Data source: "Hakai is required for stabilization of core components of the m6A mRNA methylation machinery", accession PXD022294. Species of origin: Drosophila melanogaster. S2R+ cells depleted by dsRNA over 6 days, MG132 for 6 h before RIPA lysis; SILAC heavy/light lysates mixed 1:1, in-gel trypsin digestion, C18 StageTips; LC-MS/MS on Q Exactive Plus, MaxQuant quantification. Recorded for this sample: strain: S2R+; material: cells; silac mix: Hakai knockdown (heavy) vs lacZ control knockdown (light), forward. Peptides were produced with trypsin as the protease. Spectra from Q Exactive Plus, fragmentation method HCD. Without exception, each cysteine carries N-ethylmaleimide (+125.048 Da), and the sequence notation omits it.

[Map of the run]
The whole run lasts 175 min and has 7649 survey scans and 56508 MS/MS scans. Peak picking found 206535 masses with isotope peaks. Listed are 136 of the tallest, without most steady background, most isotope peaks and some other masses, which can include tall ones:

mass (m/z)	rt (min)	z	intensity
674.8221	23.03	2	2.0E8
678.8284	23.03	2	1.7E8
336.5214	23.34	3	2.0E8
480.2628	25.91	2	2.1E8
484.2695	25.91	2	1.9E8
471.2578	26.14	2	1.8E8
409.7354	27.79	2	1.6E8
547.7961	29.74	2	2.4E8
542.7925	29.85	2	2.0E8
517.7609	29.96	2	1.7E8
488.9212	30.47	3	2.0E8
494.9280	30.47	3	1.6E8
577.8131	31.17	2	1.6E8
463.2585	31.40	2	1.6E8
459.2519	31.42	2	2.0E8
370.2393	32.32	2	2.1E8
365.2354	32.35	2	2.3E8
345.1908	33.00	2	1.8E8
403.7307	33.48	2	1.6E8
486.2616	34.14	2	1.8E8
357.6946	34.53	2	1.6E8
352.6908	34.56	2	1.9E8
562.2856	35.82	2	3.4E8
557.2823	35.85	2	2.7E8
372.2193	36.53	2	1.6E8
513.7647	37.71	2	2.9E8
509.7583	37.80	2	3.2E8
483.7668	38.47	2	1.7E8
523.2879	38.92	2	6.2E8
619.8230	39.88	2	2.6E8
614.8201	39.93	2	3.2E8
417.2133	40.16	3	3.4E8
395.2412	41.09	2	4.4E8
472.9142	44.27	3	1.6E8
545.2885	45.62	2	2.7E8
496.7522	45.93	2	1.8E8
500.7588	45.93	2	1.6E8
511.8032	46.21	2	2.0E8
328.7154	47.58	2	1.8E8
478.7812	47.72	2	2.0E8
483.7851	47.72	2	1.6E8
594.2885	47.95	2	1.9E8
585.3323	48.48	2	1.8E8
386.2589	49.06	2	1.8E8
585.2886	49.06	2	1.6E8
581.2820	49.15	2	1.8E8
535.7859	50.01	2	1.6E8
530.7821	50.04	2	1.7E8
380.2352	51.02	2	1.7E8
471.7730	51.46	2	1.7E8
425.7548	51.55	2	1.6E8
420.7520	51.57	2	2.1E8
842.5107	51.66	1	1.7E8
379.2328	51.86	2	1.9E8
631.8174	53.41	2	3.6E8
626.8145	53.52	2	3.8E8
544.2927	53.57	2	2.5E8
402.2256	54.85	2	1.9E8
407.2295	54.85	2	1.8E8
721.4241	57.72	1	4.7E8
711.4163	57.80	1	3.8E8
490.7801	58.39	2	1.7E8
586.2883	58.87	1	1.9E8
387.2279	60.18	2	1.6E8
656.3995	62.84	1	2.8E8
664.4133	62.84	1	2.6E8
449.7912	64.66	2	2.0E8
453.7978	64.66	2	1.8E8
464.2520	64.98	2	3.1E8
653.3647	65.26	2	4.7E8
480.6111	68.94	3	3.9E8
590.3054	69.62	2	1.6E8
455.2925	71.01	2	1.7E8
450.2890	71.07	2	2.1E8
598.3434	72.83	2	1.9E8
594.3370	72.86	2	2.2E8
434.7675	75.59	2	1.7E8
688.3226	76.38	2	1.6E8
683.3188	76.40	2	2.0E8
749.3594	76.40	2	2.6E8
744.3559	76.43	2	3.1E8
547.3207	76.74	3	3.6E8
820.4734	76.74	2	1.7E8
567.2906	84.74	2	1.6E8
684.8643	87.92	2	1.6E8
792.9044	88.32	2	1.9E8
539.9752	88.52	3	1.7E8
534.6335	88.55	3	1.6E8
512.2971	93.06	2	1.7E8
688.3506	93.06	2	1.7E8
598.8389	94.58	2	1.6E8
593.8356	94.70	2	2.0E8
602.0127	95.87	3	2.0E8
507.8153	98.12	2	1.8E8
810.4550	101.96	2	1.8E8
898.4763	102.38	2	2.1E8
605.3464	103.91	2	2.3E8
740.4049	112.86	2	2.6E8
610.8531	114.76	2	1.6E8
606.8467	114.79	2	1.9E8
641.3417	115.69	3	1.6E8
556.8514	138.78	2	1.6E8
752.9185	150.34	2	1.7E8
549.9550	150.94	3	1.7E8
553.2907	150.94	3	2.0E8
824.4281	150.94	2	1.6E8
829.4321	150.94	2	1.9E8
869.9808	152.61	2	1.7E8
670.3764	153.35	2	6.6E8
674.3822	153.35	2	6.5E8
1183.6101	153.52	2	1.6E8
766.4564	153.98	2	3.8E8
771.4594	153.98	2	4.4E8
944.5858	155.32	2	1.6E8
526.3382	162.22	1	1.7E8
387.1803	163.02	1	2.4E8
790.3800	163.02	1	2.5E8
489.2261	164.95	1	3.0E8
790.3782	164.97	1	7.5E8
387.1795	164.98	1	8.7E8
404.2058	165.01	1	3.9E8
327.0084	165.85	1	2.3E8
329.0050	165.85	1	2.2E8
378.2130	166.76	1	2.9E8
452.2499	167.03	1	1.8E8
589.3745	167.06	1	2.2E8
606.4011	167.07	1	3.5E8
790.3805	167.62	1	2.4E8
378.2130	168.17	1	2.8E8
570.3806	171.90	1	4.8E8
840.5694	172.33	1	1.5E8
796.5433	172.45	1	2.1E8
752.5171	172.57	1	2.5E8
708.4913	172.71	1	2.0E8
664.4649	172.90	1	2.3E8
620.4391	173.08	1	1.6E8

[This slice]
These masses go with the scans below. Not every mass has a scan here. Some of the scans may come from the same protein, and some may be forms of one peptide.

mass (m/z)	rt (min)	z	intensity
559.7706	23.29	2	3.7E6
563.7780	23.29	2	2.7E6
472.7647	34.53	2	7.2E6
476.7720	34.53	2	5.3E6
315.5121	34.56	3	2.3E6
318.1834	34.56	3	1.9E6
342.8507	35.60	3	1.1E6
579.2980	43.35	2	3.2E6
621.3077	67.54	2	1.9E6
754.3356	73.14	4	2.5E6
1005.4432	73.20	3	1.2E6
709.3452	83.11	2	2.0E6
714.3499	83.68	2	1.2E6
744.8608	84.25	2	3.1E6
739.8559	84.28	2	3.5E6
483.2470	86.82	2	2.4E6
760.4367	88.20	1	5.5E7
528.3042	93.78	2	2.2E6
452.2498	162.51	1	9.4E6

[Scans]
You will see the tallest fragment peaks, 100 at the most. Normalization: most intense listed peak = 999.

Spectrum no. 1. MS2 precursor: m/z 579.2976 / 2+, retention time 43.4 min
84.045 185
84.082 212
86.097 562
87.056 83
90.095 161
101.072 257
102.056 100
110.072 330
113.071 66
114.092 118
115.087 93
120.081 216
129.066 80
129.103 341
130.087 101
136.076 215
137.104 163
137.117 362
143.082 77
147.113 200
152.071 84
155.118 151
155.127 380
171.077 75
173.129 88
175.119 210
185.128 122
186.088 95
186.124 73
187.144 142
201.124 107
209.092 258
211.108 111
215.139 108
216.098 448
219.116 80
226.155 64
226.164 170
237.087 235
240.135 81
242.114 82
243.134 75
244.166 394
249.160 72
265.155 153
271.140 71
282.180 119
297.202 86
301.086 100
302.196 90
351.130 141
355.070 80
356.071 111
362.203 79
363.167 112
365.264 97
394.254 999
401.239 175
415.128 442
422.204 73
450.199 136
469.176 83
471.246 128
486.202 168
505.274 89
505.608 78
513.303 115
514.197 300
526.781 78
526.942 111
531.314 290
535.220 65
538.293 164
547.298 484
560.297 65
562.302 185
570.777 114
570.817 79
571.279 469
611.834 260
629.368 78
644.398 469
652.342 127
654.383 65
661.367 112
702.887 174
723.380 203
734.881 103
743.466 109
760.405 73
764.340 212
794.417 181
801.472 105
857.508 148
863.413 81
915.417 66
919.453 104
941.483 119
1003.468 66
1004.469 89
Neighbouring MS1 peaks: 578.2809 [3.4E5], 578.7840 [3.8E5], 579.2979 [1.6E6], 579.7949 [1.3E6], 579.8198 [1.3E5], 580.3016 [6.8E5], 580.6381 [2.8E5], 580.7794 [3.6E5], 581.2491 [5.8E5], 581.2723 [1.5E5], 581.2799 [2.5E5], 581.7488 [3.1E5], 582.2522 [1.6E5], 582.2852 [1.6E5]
Matched peaks: b2 216.098, imm(F) 120.081, imm(K-NH3) 84.082, y1 175.119, y6 723.380, y7 794.417, y8++ 471.246, y5 652.342, y8 941.483, b3 363.167, y4 505.274, imm(N) 87.056
Possible peptides: {"TNFAAFSKDR isolated at M+1": "more likely than not"}

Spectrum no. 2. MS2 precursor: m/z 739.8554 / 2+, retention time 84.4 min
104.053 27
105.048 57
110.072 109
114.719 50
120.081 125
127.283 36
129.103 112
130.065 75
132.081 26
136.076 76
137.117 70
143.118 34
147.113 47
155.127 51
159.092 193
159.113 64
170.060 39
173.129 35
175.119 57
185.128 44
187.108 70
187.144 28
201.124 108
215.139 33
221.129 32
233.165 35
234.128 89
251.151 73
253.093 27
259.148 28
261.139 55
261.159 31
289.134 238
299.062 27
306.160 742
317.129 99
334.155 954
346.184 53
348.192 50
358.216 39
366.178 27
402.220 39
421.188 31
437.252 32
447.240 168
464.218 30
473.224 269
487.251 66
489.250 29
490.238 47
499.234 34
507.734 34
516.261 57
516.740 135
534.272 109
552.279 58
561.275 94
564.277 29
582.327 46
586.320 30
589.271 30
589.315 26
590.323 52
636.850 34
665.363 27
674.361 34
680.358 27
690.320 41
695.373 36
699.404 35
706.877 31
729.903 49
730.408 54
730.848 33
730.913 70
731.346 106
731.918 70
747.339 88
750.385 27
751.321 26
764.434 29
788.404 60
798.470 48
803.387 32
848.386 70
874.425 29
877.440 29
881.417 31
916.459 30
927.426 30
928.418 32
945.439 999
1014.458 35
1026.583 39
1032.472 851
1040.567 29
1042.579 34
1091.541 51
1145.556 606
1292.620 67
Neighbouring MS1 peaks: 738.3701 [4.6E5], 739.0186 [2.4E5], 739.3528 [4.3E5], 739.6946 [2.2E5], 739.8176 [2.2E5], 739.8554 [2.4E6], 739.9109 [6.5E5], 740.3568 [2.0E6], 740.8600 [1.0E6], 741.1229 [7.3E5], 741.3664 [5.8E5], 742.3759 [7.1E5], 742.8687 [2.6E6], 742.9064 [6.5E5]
Matched peaks: y9 945.439, b2 334.155, y10 1032.472, a2 306.160, y11 1145.556, y9++ 473.224, imm(W) 159.092, b3 447.240, y10++ 516.740, imm(F) 120.081, b4 534.272, int IS 201.124, parent-NH3++ 731.346, y7 747.339, y8 848.386, y12 1292.620, b4-H2O 516.261, y1 175.119, y3 346.184, int FIS 348.192, y6 690.320, int FI-CO 233.165, int IS-CO 173.129, y10-H2O 1014.458, y10-H2O++ 507.734, parent-H2O++ 730.848, y9-NH3 928.418, int FI 261.159, y5 589.271, y9-H2O++ 464.218, y9-H2O 927.426, y11-H2O++ 564.277
Possible peptides: {"WFISPTGTNEGNR": "almost certain"}

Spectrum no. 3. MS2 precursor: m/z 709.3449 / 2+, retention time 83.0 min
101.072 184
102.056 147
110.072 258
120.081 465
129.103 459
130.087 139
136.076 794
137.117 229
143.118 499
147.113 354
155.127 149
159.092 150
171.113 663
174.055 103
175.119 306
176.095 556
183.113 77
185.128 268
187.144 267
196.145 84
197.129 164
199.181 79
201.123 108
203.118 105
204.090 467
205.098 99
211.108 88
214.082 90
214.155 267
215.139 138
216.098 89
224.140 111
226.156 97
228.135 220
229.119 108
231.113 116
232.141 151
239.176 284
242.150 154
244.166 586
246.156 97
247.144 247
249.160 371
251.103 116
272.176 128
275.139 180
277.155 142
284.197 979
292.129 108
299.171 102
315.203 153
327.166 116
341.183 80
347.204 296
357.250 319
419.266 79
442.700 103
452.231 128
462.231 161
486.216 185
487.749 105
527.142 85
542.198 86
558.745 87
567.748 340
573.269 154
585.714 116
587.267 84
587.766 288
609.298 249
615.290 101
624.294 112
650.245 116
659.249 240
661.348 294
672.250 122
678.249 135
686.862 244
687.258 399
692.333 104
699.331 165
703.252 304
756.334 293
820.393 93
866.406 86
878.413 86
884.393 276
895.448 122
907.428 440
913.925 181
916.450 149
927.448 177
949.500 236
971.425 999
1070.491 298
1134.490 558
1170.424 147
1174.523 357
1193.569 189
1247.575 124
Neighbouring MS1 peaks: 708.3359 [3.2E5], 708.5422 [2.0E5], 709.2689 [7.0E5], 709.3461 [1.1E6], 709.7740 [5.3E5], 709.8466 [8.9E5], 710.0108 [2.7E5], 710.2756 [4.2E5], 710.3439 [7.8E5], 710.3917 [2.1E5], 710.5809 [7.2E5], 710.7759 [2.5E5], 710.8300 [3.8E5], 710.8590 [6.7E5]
Matched peaks: y8 971.425, b3 284.197, imm(Y) 136.076, b2 171.113, y9 1134.490, a2 143.118, imm(F) 120.081, y8-CH4SO 907.428, y9++ 567.748, y1 175.119, y9-CH4SO 1070.491, y3 347.204, y6 756.334, y7 884.393, y5 609.298, y8++ 486.216, imm(Q) 101.072, y4 462.231, y10 1247.575, y10++ 624.294, y6-CH4SO 692.333, y7++ 442.700, y10-H2O++ 615.290, y2 246.156, y7-CH4SO 820.393, y9-H2O++ 558.745
Possible peptides: {"GLLYSQM(ox)FDTAR": "almost certain"}

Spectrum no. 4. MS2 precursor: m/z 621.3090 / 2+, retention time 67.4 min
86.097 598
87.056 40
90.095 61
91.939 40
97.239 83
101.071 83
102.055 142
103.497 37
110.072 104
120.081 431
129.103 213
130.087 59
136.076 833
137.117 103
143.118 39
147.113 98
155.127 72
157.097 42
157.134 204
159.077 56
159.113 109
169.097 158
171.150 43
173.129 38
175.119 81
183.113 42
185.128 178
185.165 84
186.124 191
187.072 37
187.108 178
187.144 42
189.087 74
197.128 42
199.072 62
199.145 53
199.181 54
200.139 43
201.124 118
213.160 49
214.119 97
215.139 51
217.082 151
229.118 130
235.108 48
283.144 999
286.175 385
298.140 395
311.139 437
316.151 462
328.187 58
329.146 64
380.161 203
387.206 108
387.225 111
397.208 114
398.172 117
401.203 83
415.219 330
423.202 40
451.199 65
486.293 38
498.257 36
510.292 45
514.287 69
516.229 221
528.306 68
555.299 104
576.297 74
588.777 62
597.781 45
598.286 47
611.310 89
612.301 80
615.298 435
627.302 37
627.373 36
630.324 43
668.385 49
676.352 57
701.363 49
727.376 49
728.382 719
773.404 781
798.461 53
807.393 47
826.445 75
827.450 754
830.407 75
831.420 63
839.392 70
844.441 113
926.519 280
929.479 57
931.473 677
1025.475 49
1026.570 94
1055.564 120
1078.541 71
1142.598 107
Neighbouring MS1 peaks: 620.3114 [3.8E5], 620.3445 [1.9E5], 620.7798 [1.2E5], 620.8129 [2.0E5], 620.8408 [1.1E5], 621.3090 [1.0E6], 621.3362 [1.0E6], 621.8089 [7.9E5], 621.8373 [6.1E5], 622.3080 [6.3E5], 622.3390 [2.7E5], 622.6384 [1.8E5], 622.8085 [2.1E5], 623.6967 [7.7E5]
Matched peaks: a2 283.144, imm(Y) 136.076, y7 773.404, y9 931.473, imm(L/I) 86.097, b2 311.139, imm(F) 120.081, y1-H2O 129.103, b3-H2O 380.161, imm(E) 102.055, b3 398.172, y8 844.441, y7++ 387.206, y1 147.113, int GTEL 401.203, parent-H2O++ 612.301, y10 1078.541, b4-H2O 451.199, y1-NH3 130.087, y6 676.352, int PGTELE 627.302, int PGTEL 498.257
Possible peptides: {"YFSAPGTELEK": "almost certain"}

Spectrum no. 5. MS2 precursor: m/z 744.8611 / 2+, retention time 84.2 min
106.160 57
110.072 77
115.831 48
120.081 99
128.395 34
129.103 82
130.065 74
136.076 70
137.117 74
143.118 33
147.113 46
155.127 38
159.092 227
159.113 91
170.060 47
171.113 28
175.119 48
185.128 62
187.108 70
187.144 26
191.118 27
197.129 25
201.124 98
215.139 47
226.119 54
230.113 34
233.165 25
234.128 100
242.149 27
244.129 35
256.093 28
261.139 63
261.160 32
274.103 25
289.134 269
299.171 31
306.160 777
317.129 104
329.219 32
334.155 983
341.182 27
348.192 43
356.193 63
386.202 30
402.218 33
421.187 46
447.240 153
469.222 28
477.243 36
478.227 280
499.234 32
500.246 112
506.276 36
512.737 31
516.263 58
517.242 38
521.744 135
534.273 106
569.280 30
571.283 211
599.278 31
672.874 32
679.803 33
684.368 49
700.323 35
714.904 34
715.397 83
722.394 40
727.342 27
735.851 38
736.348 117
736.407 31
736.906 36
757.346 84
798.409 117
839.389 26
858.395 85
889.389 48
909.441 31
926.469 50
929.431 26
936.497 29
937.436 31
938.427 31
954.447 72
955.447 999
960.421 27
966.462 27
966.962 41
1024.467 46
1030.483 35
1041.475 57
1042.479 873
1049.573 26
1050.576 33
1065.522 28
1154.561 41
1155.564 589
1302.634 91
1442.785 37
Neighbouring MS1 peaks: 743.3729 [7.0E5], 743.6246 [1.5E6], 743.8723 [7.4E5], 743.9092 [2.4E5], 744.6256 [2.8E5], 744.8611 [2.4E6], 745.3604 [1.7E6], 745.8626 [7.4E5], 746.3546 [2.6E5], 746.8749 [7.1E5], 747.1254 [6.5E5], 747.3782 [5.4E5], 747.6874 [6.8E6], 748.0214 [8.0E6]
Against scan 2, this peptide measures about 10.01 Da heavier. The peaks in common include that scan's b2, b3 and b4. Moved by the same mass: that scan's y1 to 185.128, y3 to 356.193, y5 to 599.278, y6 to 700.323, y7 to 757.346.
Matched peaks: y9 955.447, b2 334.155, y10 1042.479, a2 306.160, y11 1155.564, y9++ 478.227, imm(W) 159.092, b3 447.240, y10++ 521.744, parent-NH3++ 736.348, b4 534.273, imm(F) 120.081, int IS 201.124, y12 1302.634, y8 858.395, y7 757.346, y3 356.193, y1 185.128, b4-H2O 516.263, y8-NH3++ 421.187, y10-H2O 1024.467, int FIS 348.192, parent-H2O++ 735.851, a4 506.276, y6 700.323, int FI 261.160, y9-NH3 938.427, y5 599.278, y10-H2O++ 512.737, y2 299.171, y9-H2O 937.436, y11-H2O++ 569.280, y9-H2O++ 469.222, int FI-CO 233.165
Possible peptides: {"WFISPTGTNEGNR(+10)": "almost certain"}

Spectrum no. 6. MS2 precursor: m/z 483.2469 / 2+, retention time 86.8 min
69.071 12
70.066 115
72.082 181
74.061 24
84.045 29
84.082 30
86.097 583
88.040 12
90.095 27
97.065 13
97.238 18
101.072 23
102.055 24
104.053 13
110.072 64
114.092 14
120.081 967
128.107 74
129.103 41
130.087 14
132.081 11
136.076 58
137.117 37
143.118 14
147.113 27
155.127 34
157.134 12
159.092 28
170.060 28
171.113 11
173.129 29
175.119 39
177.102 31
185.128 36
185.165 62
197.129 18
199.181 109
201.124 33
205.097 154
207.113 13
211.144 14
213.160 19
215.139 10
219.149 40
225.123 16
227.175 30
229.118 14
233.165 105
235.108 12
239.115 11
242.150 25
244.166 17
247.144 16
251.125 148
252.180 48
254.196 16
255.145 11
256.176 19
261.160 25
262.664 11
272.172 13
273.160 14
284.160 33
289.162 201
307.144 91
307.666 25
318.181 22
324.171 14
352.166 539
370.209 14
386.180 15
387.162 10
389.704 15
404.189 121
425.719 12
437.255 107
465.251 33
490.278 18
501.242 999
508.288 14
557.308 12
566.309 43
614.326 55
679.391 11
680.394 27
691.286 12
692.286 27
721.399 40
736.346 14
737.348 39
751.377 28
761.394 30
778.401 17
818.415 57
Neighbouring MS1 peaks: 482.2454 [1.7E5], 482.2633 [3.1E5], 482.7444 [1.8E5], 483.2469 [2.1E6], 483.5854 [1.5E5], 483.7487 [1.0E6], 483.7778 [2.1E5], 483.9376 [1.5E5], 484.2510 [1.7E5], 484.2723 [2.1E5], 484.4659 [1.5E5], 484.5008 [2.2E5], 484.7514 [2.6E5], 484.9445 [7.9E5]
Matched peaks: y5 501.242, imm(F) 120.081, imm(L/I) 86.097, b3 352.166, y3 289.162, b2 205.097, y5++ 251.125, y4 404.189, imm(P) 70.066, a4 437.255, int FI-CO 233.165, y8 818.415, y6 614.326, y1 175.119, b4 465.251, a2 177.102, y7 761.394, int FI 261.160, y6++ 307.666, int GFI 318.181, y4-H2O 386.180, a3 324.171, int IP 211.144, y4-NH3 387.162
Possible peptides: {"FGFIPN(deam)GGR": "almost certain"}

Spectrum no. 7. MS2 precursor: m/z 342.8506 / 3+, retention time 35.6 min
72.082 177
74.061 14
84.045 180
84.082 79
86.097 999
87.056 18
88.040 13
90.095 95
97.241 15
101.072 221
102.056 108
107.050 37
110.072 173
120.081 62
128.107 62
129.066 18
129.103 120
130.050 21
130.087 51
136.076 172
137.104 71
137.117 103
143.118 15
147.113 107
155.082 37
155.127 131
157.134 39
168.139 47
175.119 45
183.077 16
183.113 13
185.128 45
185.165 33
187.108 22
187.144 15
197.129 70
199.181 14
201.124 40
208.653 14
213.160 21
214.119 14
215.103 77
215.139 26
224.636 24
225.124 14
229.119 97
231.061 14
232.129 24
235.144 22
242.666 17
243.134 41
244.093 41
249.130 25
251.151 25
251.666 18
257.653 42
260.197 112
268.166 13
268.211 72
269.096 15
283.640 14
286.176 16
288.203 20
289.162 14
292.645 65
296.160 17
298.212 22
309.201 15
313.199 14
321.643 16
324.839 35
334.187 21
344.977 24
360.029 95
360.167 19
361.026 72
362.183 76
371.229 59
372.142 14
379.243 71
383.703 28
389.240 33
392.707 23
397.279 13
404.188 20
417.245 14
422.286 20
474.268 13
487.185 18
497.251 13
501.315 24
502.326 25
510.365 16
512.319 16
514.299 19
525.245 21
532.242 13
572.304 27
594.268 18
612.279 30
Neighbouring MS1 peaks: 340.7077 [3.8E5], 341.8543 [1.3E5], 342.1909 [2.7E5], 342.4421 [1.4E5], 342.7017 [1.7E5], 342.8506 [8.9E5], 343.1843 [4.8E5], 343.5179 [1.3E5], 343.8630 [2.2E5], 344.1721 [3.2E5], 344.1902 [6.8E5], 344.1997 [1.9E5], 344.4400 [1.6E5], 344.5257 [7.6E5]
Matched peaks: no assignments
Possible peptides: unknown

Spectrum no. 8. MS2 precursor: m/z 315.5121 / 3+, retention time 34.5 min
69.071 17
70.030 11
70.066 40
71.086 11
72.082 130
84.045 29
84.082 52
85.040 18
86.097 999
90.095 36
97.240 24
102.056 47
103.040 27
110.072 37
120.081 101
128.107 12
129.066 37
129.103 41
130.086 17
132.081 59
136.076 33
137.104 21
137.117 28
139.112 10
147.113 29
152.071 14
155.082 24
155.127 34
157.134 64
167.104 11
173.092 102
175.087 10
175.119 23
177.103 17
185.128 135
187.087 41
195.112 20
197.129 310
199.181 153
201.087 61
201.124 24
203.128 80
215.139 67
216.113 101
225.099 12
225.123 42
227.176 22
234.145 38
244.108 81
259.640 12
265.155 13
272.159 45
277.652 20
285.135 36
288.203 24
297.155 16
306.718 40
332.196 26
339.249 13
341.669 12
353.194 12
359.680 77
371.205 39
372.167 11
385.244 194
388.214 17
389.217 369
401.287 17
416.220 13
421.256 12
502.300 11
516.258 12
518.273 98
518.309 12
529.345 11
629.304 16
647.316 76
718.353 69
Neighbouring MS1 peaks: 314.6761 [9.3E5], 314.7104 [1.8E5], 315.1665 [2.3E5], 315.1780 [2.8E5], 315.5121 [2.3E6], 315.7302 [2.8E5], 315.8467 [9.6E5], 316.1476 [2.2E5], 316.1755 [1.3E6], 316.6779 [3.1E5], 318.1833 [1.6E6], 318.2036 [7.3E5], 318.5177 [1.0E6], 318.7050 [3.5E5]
Matched peaks: imm(L/I) 86.097, a2 199.181, imm(F) 120.081, y4 518.273, y6++ 359.680, y5 647.316, y6 718.353, imm(K-NH3) 84.082, imm(E) 102.056, y1-H2O 129.103, y3 371.205, y2 234.145, imm(H) 110.072, imm(E-H2O) 84.045, y1 147.113, b2 227.176, y3-H2O++ 177.103, y1-NH3 130.086, y5-H2O 629.304, y7++ 416.220, y3-H2O 353.194, y4++ 259.640, int FHS 372.167
Possible peptides: {"LIAEFHSK": "almost certain"}

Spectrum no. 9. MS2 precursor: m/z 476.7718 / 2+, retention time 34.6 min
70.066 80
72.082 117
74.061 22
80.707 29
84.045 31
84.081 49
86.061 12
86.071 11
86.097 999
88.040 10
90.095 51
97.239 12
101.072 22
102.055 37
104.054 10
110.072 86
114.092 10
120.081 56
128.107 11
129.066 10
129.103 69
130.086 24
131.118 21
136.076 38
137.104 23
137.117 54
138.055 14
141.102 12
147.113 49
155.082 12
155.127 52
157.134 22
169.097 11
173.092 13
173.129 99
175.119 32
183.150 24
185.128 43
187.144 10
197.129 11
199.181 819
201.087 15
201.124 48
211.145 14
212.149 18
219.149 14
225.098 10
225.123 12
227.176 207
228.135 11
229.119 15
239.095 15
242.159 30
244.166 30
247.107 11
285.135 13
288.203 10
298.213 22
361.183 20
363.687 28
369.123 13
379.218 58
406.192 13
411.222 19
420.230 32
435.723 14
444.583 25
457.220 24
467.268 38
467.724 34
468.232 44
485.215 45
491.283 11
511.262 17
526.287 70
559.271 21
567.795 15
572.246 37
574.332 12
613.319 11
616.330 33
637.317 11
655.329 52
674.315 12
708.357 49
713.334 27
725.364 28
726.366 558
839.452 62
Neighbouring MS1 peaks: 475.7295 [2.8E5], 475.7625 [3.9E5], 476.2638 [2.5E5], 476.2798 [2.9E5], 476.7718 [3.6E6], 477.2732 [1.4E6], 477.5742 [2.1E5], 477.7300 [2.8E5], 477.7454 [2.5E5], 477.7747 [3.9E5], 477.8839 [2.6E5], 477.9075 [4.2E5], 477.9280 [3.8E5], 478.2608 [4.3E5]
Against scan 8, the neutral mass is about 8.01 Da heavier. Recurring here: scan 8's b2. Shifted by that mass: that scan's y1 to 155.127, y2 to 242.159, y3 to 379.218, y4 to 526.287, y5 to 655.329.
Matched peaks: imm(L/I) 86.097, a2 199.181, y6 726.366, b2 227.176, imm(H) 110.072, y4 526.287, y7 839.452, y3 379.218, imm(F) 120.081, y1-H2O 137.117, y5 655.329, y1 155.127, y6-H2O 708.357, int AEFH 485.215, int IA 185.128, imm(E) 102.055, y7++ 420.230, imm(E-H2O) 84.045, y2 242.159, y6++ 363.687, int IA-CO 157.134, b3 298.213, y7-H2O++ 411.222, int AE 201.087, int FH 285.135, int AE-CO 173.092, y5-H2O 637.317, int HS 225.098
Possible peptides: {"LIAEFHSK(+8)": "almost certain"}

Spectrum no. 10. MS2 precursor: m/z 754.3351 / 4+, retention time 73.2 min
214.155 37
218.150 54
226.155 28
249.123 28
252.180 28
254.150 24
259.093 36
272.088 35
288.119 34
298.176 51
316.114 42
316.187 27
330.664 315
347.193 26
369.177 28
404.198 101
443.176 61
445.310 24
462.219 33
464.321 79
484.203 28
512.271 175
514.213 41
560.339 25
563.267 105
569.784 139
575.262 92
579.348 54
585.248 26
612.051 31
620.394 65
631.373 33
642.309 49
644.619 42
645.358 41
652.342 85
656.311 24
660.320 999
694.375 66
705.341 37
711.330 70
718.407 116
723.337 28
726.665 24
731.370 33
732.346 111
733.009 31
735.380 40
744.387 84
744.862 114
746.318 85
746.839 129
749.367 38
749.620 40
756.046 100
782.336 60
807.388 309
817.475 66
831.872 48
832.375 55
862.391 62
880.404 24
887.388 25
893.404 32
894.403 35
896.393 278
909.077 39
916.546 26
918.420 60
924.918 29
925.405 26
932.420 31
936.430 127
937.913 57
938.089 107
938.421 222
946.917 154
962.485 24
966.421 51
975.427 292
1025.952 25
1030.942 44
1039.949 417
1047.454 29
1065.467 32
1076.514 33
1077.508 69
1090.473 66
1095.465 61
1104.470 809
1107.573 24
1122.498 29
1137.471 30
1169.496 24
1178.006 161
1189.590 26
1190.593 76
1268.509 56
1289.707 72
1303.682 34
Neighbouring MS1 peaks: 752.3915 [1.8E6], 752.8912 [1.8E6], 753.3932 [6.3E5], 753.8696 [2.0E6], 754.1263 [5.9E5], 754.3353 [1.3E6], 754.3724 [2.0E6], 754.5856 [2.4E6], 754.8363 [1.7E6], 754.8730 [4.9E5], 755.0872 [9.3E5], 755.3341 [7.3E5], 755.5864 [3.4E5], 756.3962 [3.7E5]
Matched peaks: y6 660.320, b20++ 1104.470, b19++ 1039.949, y6++ 330.664, y7 807.388, b18++ 975.427, b16++ 896.393, y25+++ M+1 938.421, b21++ 1178.006, b17++ 946.917, y8 936.430, y25+++ 938.089, y5 563.267, y7++ 404.198, int PTDE 443.176, b20-H2O++ 1095.465, b14++ 782.336, y8-H2O 918.420, b17-H2O++ 937.913, b15++ M+1 832.375, y2 218.150, b18-H2O++ 966.421, y6-H2O 642.309, b15++ 831.872, b19-H2O++ 1030.942, int GEE 316.114, int PTDEA 514.213, y24+++ 909.077, int EE 259.093, b3-H2O 272.088, int ETG 288.119, y4 462.219, y9 1065.467, y10 1122.498, y9-H2O 1047.454, y3 347.193, b16-H2O++ 887.388, b21-NH3++ 1169.496
Possible peptides: {"DSSSGPRPESYREDVETGEEFPTDEAK": "almost certain"}

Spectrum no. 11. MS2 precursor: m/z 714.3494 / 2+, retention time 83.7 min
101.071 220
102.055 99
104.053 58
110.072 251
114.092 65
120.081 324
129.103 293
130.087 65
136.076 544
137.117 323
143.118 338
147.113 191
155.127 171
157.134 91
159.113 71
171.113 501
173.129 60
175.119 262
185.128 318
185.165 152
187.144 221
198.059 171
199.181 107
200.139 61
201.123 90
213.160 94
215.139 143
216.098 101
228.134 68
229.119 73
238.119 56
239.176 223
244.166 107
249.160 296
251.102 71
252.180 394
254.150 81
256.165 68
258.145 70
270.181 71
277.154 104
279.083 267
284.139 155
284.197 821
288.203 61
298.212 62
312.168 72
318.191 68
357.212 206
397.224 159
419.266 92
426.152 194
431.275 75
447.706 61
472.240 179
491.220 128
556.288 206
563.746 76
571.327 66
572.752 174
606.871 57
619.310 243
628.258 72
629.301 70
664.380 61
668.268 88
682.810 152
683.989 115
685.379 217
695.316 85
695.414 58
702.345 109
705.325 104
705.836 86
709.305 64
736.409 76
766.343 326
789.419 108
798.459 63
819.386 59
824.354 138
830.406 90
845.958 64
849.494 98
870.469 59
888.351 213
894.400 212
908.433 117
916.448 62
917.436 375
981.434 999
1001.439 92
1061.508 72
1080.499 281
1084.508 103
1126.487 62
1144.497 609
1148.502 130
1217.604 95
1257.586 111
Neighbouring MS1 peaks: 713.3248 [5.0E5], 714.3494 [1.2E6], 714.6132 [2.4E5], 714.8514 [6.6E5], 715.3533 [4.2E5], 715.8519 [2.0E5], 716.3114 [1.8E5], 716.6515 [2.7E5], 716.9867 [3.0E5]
Compared with scan 3, the neutral mass is about 10.01 Da heavier. The peaks in common include scan 3's b2 and b3. Shifted by that mass: scan 3's y1 to 185.128, y2 to 256.165, y3 to 357.212, y4 to 472.240, y5 to 619.310.
Matched peaks: y8 981.434, b3 284.197, y9 1144.497, imm(Y) 136.076, b2 171.113, y8-CH4SO 917.436, a2 143.118, y6 766.343, imm(F) 120.081, y1 185.128, y9-CH4SO 1080.499, y5 619.310, imm(Q) 101.071, y7 894.400, y3 357.212, y4 472.240, y9++ 572.752, y8++ 491.220, y10 1257.586, y6-CH4SO 702.345, y7-CH4SO 830.406, parent-NH3++ 705.836, y9-H2O++ 563.746, y10++ 629.301, y2 256.165, y9-H2O 1126.487, y7++ 447.706, imm(M) 104.053
Possible peptides: {"GLLYSQM(ox)FDTAR(+10)": "almost certain"}

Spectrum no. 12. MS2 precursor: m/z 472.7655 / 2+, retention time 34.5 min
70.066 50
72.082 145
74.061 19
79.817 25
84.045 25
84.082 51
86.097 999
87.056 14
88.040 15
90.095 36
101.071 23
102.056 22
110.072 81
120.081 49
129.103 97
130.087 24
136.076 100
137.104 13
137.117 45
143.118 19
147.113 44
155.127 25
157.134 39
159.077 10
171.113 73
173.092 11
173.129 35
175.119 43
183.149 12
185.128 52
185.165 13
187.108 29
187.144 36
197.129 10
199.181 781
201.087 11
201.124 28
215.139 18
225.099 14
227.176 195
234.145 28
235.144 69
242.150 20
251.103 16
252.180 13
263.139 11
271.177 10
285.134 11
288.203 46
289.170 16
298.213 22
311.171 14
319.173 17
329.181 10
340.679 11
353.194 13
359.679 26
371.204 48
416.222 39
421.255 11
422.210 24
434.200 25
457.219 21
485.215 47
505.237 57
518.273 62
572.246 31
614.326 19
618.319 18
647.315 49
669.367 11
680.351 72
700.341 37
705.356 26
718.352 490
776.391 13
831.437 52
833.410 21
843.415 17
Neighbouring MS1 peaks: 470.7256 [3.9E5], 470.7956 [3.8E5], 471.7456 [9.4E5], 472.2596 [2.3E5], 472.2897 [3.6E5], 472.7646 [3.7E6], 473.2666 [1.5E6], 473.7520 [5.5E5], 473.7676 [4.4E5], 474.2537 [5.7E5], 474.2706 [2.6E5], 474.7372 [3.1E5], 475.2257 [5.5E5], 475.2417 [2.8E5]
The same neutral mass as scan 8, in a different charge state and at about the same time. Shared peaks include scan 8's y1, y2, y3, y4, y5, y6, y6++ and y7++.
Matched peaks: imm(L/I) 86.097, a2 199.181, y6 718.352, b2 227.176, y1-H2O 129.103, imm(H) 110.072, y4 518.273, y7 831.437, int IA 185.128, imm(K-NH3) 84.082, imm(F) 120.081, y5 647.315, y3 371.204, int AEFH 485.215, y1 147.113, y7++ 416.222, int IA-CO 157.134, y6-H2O 700.341, y2 234.145, y6++ 359.679, imm(E-H2O) 84.045, y1-NH3 130.087, b3 298.213, imm(E) 102.056, int HS 225.099, y3-H2O 353.194, int AE 201.087, int FH 285.134, int AE-CO 173.092
Possible peptides: {"LIAEFHSK": "almost certain"}

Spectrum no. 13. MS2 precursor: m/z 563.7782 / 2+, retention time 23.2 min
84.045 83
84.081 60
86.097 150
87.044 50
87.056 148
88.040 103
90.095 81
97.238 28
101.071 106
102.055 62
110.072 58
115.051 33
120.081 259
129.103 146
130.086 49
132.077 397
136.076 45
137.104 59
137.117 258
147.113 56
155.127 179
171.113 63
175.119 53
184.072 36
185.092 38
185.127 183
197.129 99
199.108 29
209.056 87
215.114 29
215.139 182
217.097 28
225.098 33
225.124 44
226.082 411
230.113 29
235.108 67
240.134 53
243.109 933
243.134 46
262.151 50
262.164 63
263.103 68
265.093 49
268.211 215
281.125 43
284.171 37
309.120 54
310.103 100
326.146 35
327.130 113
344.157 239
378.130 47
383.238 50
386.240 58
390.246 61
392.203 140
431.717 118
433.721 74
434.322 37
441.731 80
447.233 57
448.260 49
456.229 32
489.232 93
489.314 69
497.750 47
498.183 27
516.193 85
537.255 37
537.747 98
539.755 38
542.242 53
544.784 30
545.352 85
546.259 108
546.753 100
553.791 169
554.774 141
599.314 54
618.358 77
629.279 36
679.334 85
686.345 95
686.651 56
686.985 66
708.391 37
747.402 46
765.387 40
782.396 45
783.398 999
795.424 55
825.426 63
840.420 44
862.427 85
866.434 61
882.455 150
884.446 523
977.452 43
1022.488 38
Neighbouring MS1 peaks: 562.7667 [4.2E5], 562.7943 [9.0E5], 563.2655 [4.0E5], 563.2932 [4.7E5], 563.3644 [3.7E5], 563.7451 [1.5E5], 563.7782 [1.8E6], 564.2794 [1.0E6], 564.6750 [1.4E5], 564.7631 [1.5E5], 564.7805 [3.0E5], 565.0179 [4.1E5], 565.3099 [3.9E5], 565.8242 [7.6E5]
Matched peaks: y7 783.398, b2 243.109, y8 884.446, b2-NH3 226.082, y1-H2O 137.117, b3 344.157, y2 268.211, y1 155.127, imm(L/I) 86.097, a1 87.056, parent-H2O++ 554.774, y7++ 392.203, b3-NH3 327.130, imm(Q) 101.071, imm(D) 88.040, y6 686.345, int PSSED 516.193, imm(E-H2O) 84.045, y8-H2O++ 433.721, int TP-CO 171.113, imm(E) 102.055, y8-H2O 866.434, y5 599.314, y3 383.238, y9-H2O++ 497.750, y7-H2O 765.387, int PS 185.092, int PSSEDL 629.279, b3-H2O 326.146, b2-H2O 225.098, int TP 199.108, int QT 230.113, a2 215.114
Possible peptides: {"NQTPSSEDLK(+8)": "almost certain"}

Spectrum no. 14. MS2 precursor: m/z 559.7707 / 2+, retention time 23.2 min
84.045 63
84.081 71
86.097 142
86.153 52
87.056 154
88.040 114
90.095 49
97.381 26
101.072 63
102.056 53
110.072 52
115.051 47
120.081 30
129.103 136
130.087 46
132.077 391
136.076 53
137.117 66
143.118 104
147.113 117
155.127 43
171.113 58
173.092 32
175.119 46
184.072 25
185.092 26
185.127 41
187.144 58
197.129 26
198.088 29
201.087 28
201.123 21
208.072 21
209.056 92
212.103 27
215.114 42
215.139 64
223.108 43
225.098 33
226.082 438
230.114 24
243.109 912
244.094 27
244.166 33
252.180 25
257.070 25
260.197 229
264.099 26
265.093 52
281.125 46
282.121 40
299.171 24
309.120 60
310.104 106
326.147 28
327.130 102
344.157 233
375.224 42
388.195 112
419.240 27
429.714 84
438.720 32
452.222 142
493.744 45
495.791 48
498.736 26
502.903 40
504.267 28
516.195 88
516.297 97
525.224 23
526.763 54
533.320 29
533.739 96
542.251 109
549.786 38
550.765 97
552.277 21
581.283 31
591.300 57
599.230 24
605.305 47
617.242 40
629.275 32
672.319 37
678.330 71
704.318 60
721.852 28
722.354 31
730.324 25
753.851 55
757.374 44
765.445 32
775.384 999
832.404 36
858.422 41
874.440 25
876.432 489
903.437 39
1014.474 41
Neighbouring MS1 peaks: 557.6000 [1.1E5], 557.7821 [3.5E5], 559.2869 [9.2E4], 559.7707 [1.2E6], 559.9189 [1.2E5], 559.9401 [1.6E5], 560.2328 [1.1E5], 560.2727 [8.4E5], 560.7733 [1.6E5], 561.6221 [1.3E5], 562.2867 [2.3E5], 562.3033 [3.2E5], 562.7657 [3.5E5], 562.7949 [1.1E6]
Against scan 13, the neutral mass is about 8.01 Da lighter. Shared peaks include that scan's b2 and b3. Shifted by that mass: scan 13's y1 to 147.113, y2 to 260.197, y3 to 375.224, y5 to 591.300, y6 to 678.330.
Matched peaks: y7 775.384, b2 243.109, y8 876.432, b2-NH3 226.082, b3 344.157, y2 260.197, a1 87.056, imm(L/I) 86.097, y1-H2O 129.103, y1 147.113, imm(D) 88.040, y7++ 388.195, b3-NH3 327.130, parent-H2O++ 550.765, int PSSED 516.195, y8-H2O++ 429.714, imm(K-NH3) 84.081, y6 678.330, imm(E-H2O) 84.045, imm(Q) 101.072, y5 591.300, imm(E) 102.056, y1-NH3 130.087, y9-H2O++ 493.744, y7-H2O 757.374, y3 375.224, a2 215.114, y8-H2O 858.422, b2-H2O 225.098, int PSSEDL 629.275, y8++ 438.720, b3-H2O 326.147, y4 504.267, int QT-H2O 212.103, int PS 185.092, int QT 230.114
Possible peptides: {"NQTPSSEDLK": "almost certain"}

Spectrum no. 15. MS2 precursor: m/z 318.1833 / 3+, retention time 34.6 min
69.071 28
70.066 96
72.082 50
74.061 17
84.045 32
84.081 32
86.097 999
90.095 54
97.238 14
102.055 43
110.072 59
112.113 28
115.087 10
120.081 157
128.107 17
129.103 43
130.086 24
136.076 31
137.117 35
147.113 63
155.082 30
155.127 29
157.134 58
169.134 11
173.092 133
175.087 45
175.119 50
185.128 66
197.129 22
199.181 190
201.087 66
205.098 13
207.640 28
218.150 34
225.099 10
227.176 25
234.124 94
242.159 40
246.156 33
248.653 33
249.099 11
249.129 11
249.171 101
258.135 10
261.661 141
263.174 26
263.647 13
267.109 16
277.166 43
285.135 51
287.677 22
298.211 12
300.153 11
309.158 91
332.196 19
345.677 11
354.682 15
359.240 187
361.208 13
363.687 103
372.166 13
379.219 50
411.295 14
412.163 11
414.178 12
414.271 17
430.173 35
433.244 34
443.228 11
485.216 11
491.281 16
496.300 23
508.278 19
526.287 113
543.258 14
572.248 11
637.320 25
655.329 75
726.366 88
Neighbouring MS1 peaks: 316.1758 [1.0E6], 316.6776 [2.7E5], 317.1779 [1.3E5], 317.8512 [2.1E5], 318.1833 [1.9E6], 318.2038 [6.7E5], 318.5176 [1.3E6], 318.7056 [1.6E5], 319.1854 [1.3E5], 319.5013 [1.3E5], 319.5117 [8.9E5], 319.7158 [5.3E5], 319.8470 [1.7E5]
The same neutral mass as scan 9, in a different charge state and at about the same time. Recurring here: scan 9's b3, y1, y2, y3, y4, y5, y6 and y6++.
Matched peaks: imm(L/I) 86.097, a2 199.181, imm(F) 120.081, int AE-CO 173.092, y4 526.287, y6++ 363.687, y6 726.366, y5 655.329, int IA 185.128, int AE 201.087, imm(H) 110.072, int IA-CO 157.134, int FH 285.135, y3 379.219, imm(E) 102.055, y2 242.159, y1-H2O 137.117, imm(E-H2O) 84.045, y1 155.127, y5-H2O 637.320, b2 227.176, y4-H2O 508.278, y6-H2O++ 354.682, y4++ 263.647, y3-H2O 361.208, int FHS 372.166, int EFH 414.178, b3 298.211, int AEFH 485.216, int HS 225.099
Possible peptides: {"LIAEFHSK(+8)": "almost certain"}

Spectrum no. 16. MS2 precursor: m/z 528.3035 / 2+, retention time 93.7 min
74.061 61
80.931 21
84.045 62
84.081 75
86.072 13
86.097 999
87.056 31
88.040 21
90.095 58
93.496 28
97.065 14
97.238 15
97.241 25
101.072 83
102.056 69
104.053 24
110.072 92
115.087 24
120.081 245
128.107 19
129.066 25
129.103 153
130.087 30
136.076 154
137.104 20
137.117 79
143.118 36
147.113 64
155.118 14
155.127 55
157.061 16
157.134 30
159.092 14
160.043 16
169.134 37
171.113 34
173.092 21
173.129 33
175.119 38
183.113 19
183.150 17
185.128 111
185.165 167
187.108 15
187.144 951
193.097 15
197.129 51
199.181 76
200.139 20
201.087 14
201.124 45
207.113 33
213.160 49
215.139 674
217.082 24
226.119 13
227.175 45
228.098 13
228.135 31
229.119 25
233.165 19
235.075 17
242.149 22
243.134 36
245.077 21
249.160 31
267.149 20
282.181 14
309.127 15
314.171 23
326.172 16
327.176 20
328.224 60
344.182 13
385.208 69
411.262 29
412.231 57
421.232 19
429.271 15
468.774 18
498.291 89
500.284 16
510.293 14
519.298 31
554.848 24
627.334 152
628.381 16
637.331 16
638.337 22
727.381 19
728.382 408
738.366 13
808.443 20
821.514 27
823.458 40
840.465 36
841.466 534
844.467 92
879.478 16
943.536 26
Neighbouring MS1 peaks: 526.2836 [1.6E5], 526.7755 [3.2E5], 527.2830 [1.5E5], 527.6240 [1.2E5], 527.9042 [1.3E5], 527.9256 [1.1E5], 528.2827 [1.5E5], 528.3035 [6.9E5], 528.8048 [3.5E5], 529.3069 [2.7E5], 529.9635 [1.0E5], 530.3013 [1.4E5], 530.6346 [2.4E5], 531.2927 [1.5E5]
Matched peaks: imm(L/I) 86.097, a2 187.144, b2 215.139, y7 841.466, y6 728.382, y5 627.334, y1 185.128, y4 498.291, int LL-CO 199.181, imm(E) 102.056, y3 385.208, imm(E-H2O) 84.045, a1 74.061, b3 328.224, y7-H2O++ 412.231, b2-H2O 197.129, int LL 227.175, y7-H2O 823.458, int EL 243.134, parent-H2O++ 519.298, b4-H2O 411.262, y2 314.171, int AE-CO 173.092, y7++ 421.232, y8-H2O++ 468.774, int LTE-H2O 326.172, b4 429.271, int AE 201.087, int LTE 344.182
Possible peptides: {"TLLTELAER(+10)": "almost certain"}

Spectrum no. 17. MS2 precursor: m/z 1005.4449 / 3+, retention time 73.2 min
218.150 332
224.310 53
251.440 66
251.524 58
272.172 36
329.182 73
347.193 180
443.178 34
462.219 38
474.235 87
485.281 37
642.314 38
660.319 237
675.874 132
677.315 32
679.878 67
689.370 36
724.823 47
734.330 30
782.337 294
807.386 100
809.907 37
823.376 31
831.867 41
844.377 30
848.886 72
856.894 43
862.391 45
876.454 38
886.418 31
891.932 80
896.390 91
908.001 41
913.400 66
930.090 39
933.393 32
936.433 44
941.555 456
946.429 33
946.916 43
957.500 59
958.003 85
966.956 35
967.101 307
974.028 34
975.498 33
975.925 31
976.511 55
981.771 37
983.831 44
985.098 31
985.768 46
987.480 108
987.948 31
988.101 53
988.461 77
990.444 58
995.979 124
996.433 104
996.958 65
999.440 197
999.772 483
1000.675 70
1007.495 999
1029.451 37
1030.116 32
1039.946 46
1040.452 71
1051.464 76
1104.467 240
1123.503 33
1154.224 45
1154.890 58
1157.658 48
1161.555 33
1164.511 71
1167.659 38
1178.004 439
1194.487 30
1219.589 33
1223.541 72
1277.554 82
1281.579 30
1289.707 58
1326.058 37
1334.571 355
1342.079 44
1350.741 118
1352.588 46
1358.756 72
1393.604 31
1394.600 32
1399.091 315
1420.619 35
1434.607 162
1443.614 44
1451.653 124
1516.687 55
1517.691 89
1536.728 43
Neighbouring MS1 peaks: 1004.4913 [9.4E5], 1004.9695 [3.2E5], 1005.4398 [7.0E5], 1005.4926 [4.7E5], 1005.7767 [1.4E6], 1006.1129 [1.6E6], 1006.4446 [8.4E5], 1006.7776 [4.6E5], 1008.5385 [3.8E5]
Same neutral mass as scan 10, in a different charge state and at about the same time. Shared peaks include scan 10's b20++, b21++, y2, y3, y4, y6, y7 and y8.
Matched peaks: parent-NH3+++ 999.772, b21++ 1178.004, b24++ 1334.571, y2 218.150, b25++ 1399.091, y26+++ 967.101, b14++ 782.337, b20++ 1104.467, y6 660.319, parent-H2O+++ 999.440, y3 347.193, b26++ 1434.607, y13 1451.653, y7 807.386, b16++ 896.390, y18++ 1051.464, y3-H2O 329.182, y11 1223.541, b19++ M+1 1040.452, y20++ 1164.511, b9 913.400, b13++ 724.823, b19++ 1039.946, y12 1352.588, y8 936.433, b17++ 946.916, b15++ 831.867, y6-H2O 642.314, y4 462.219, b24-NH3++ 1326.058, int PTDE 443.178
Possible peptides: {"DSSSGPRPESYREDVETGEEFPTDEAK": "almost certain"}

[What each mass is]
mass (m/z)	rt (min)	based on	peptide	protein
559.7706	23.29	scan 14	NQTPSSEDLK	Treh
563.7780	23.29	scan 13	NQTPSSEDLK(+8)	Treh
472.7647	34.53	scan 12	LIAEFHSK	Treh
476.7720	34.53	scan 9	LIAEFHSK(+8)	Treh
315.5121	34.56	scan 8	LIAEFHSK	Treh
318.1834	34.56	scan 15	LIAEFHSK(+8)	Treh
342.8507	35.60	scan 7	unknown	-
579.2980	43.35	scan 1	TNFAAFSKDR isolated at M+1 (uncertain)	Treh, if the peptide is right
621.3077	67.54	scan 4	YFSAPGTELEK	Treh
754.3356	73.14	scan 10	DSSSGPRPESYREDVETGEEFPTDEAK	Treh
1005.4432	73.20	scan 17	DSSSGPRPESYREDVETGEEFPTDEAK	Treh
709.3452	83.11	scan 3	GLLYSQM(ox)FDTAR	Treh
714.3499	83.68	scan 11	GLLYSQM(ox)FDTAR(+10)	Treh
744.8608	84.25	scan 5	WFISPTGTNEGNR(+10)	a variant or close relative of Treh
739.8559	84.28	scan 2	WFISPTGTNEGNR	a variant or close relative of Treh
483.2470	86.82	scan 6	FGFIPN(deam)GGR	Treh
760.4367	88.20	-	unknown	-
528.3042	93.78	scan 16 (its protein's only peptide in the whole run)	TLLTELAER(+10)	Dmtn (rests on one peptide)
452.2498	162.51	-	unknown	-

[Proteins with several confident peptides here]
- Scans 2, 3, 4, 5, 6, 8, 9, 10, 11, 12, 13, 14, 15 and 17: 7 peptides of Trehalase (Treh, Q9W2M2) or of its close relatives. Scan 1 may belong here too.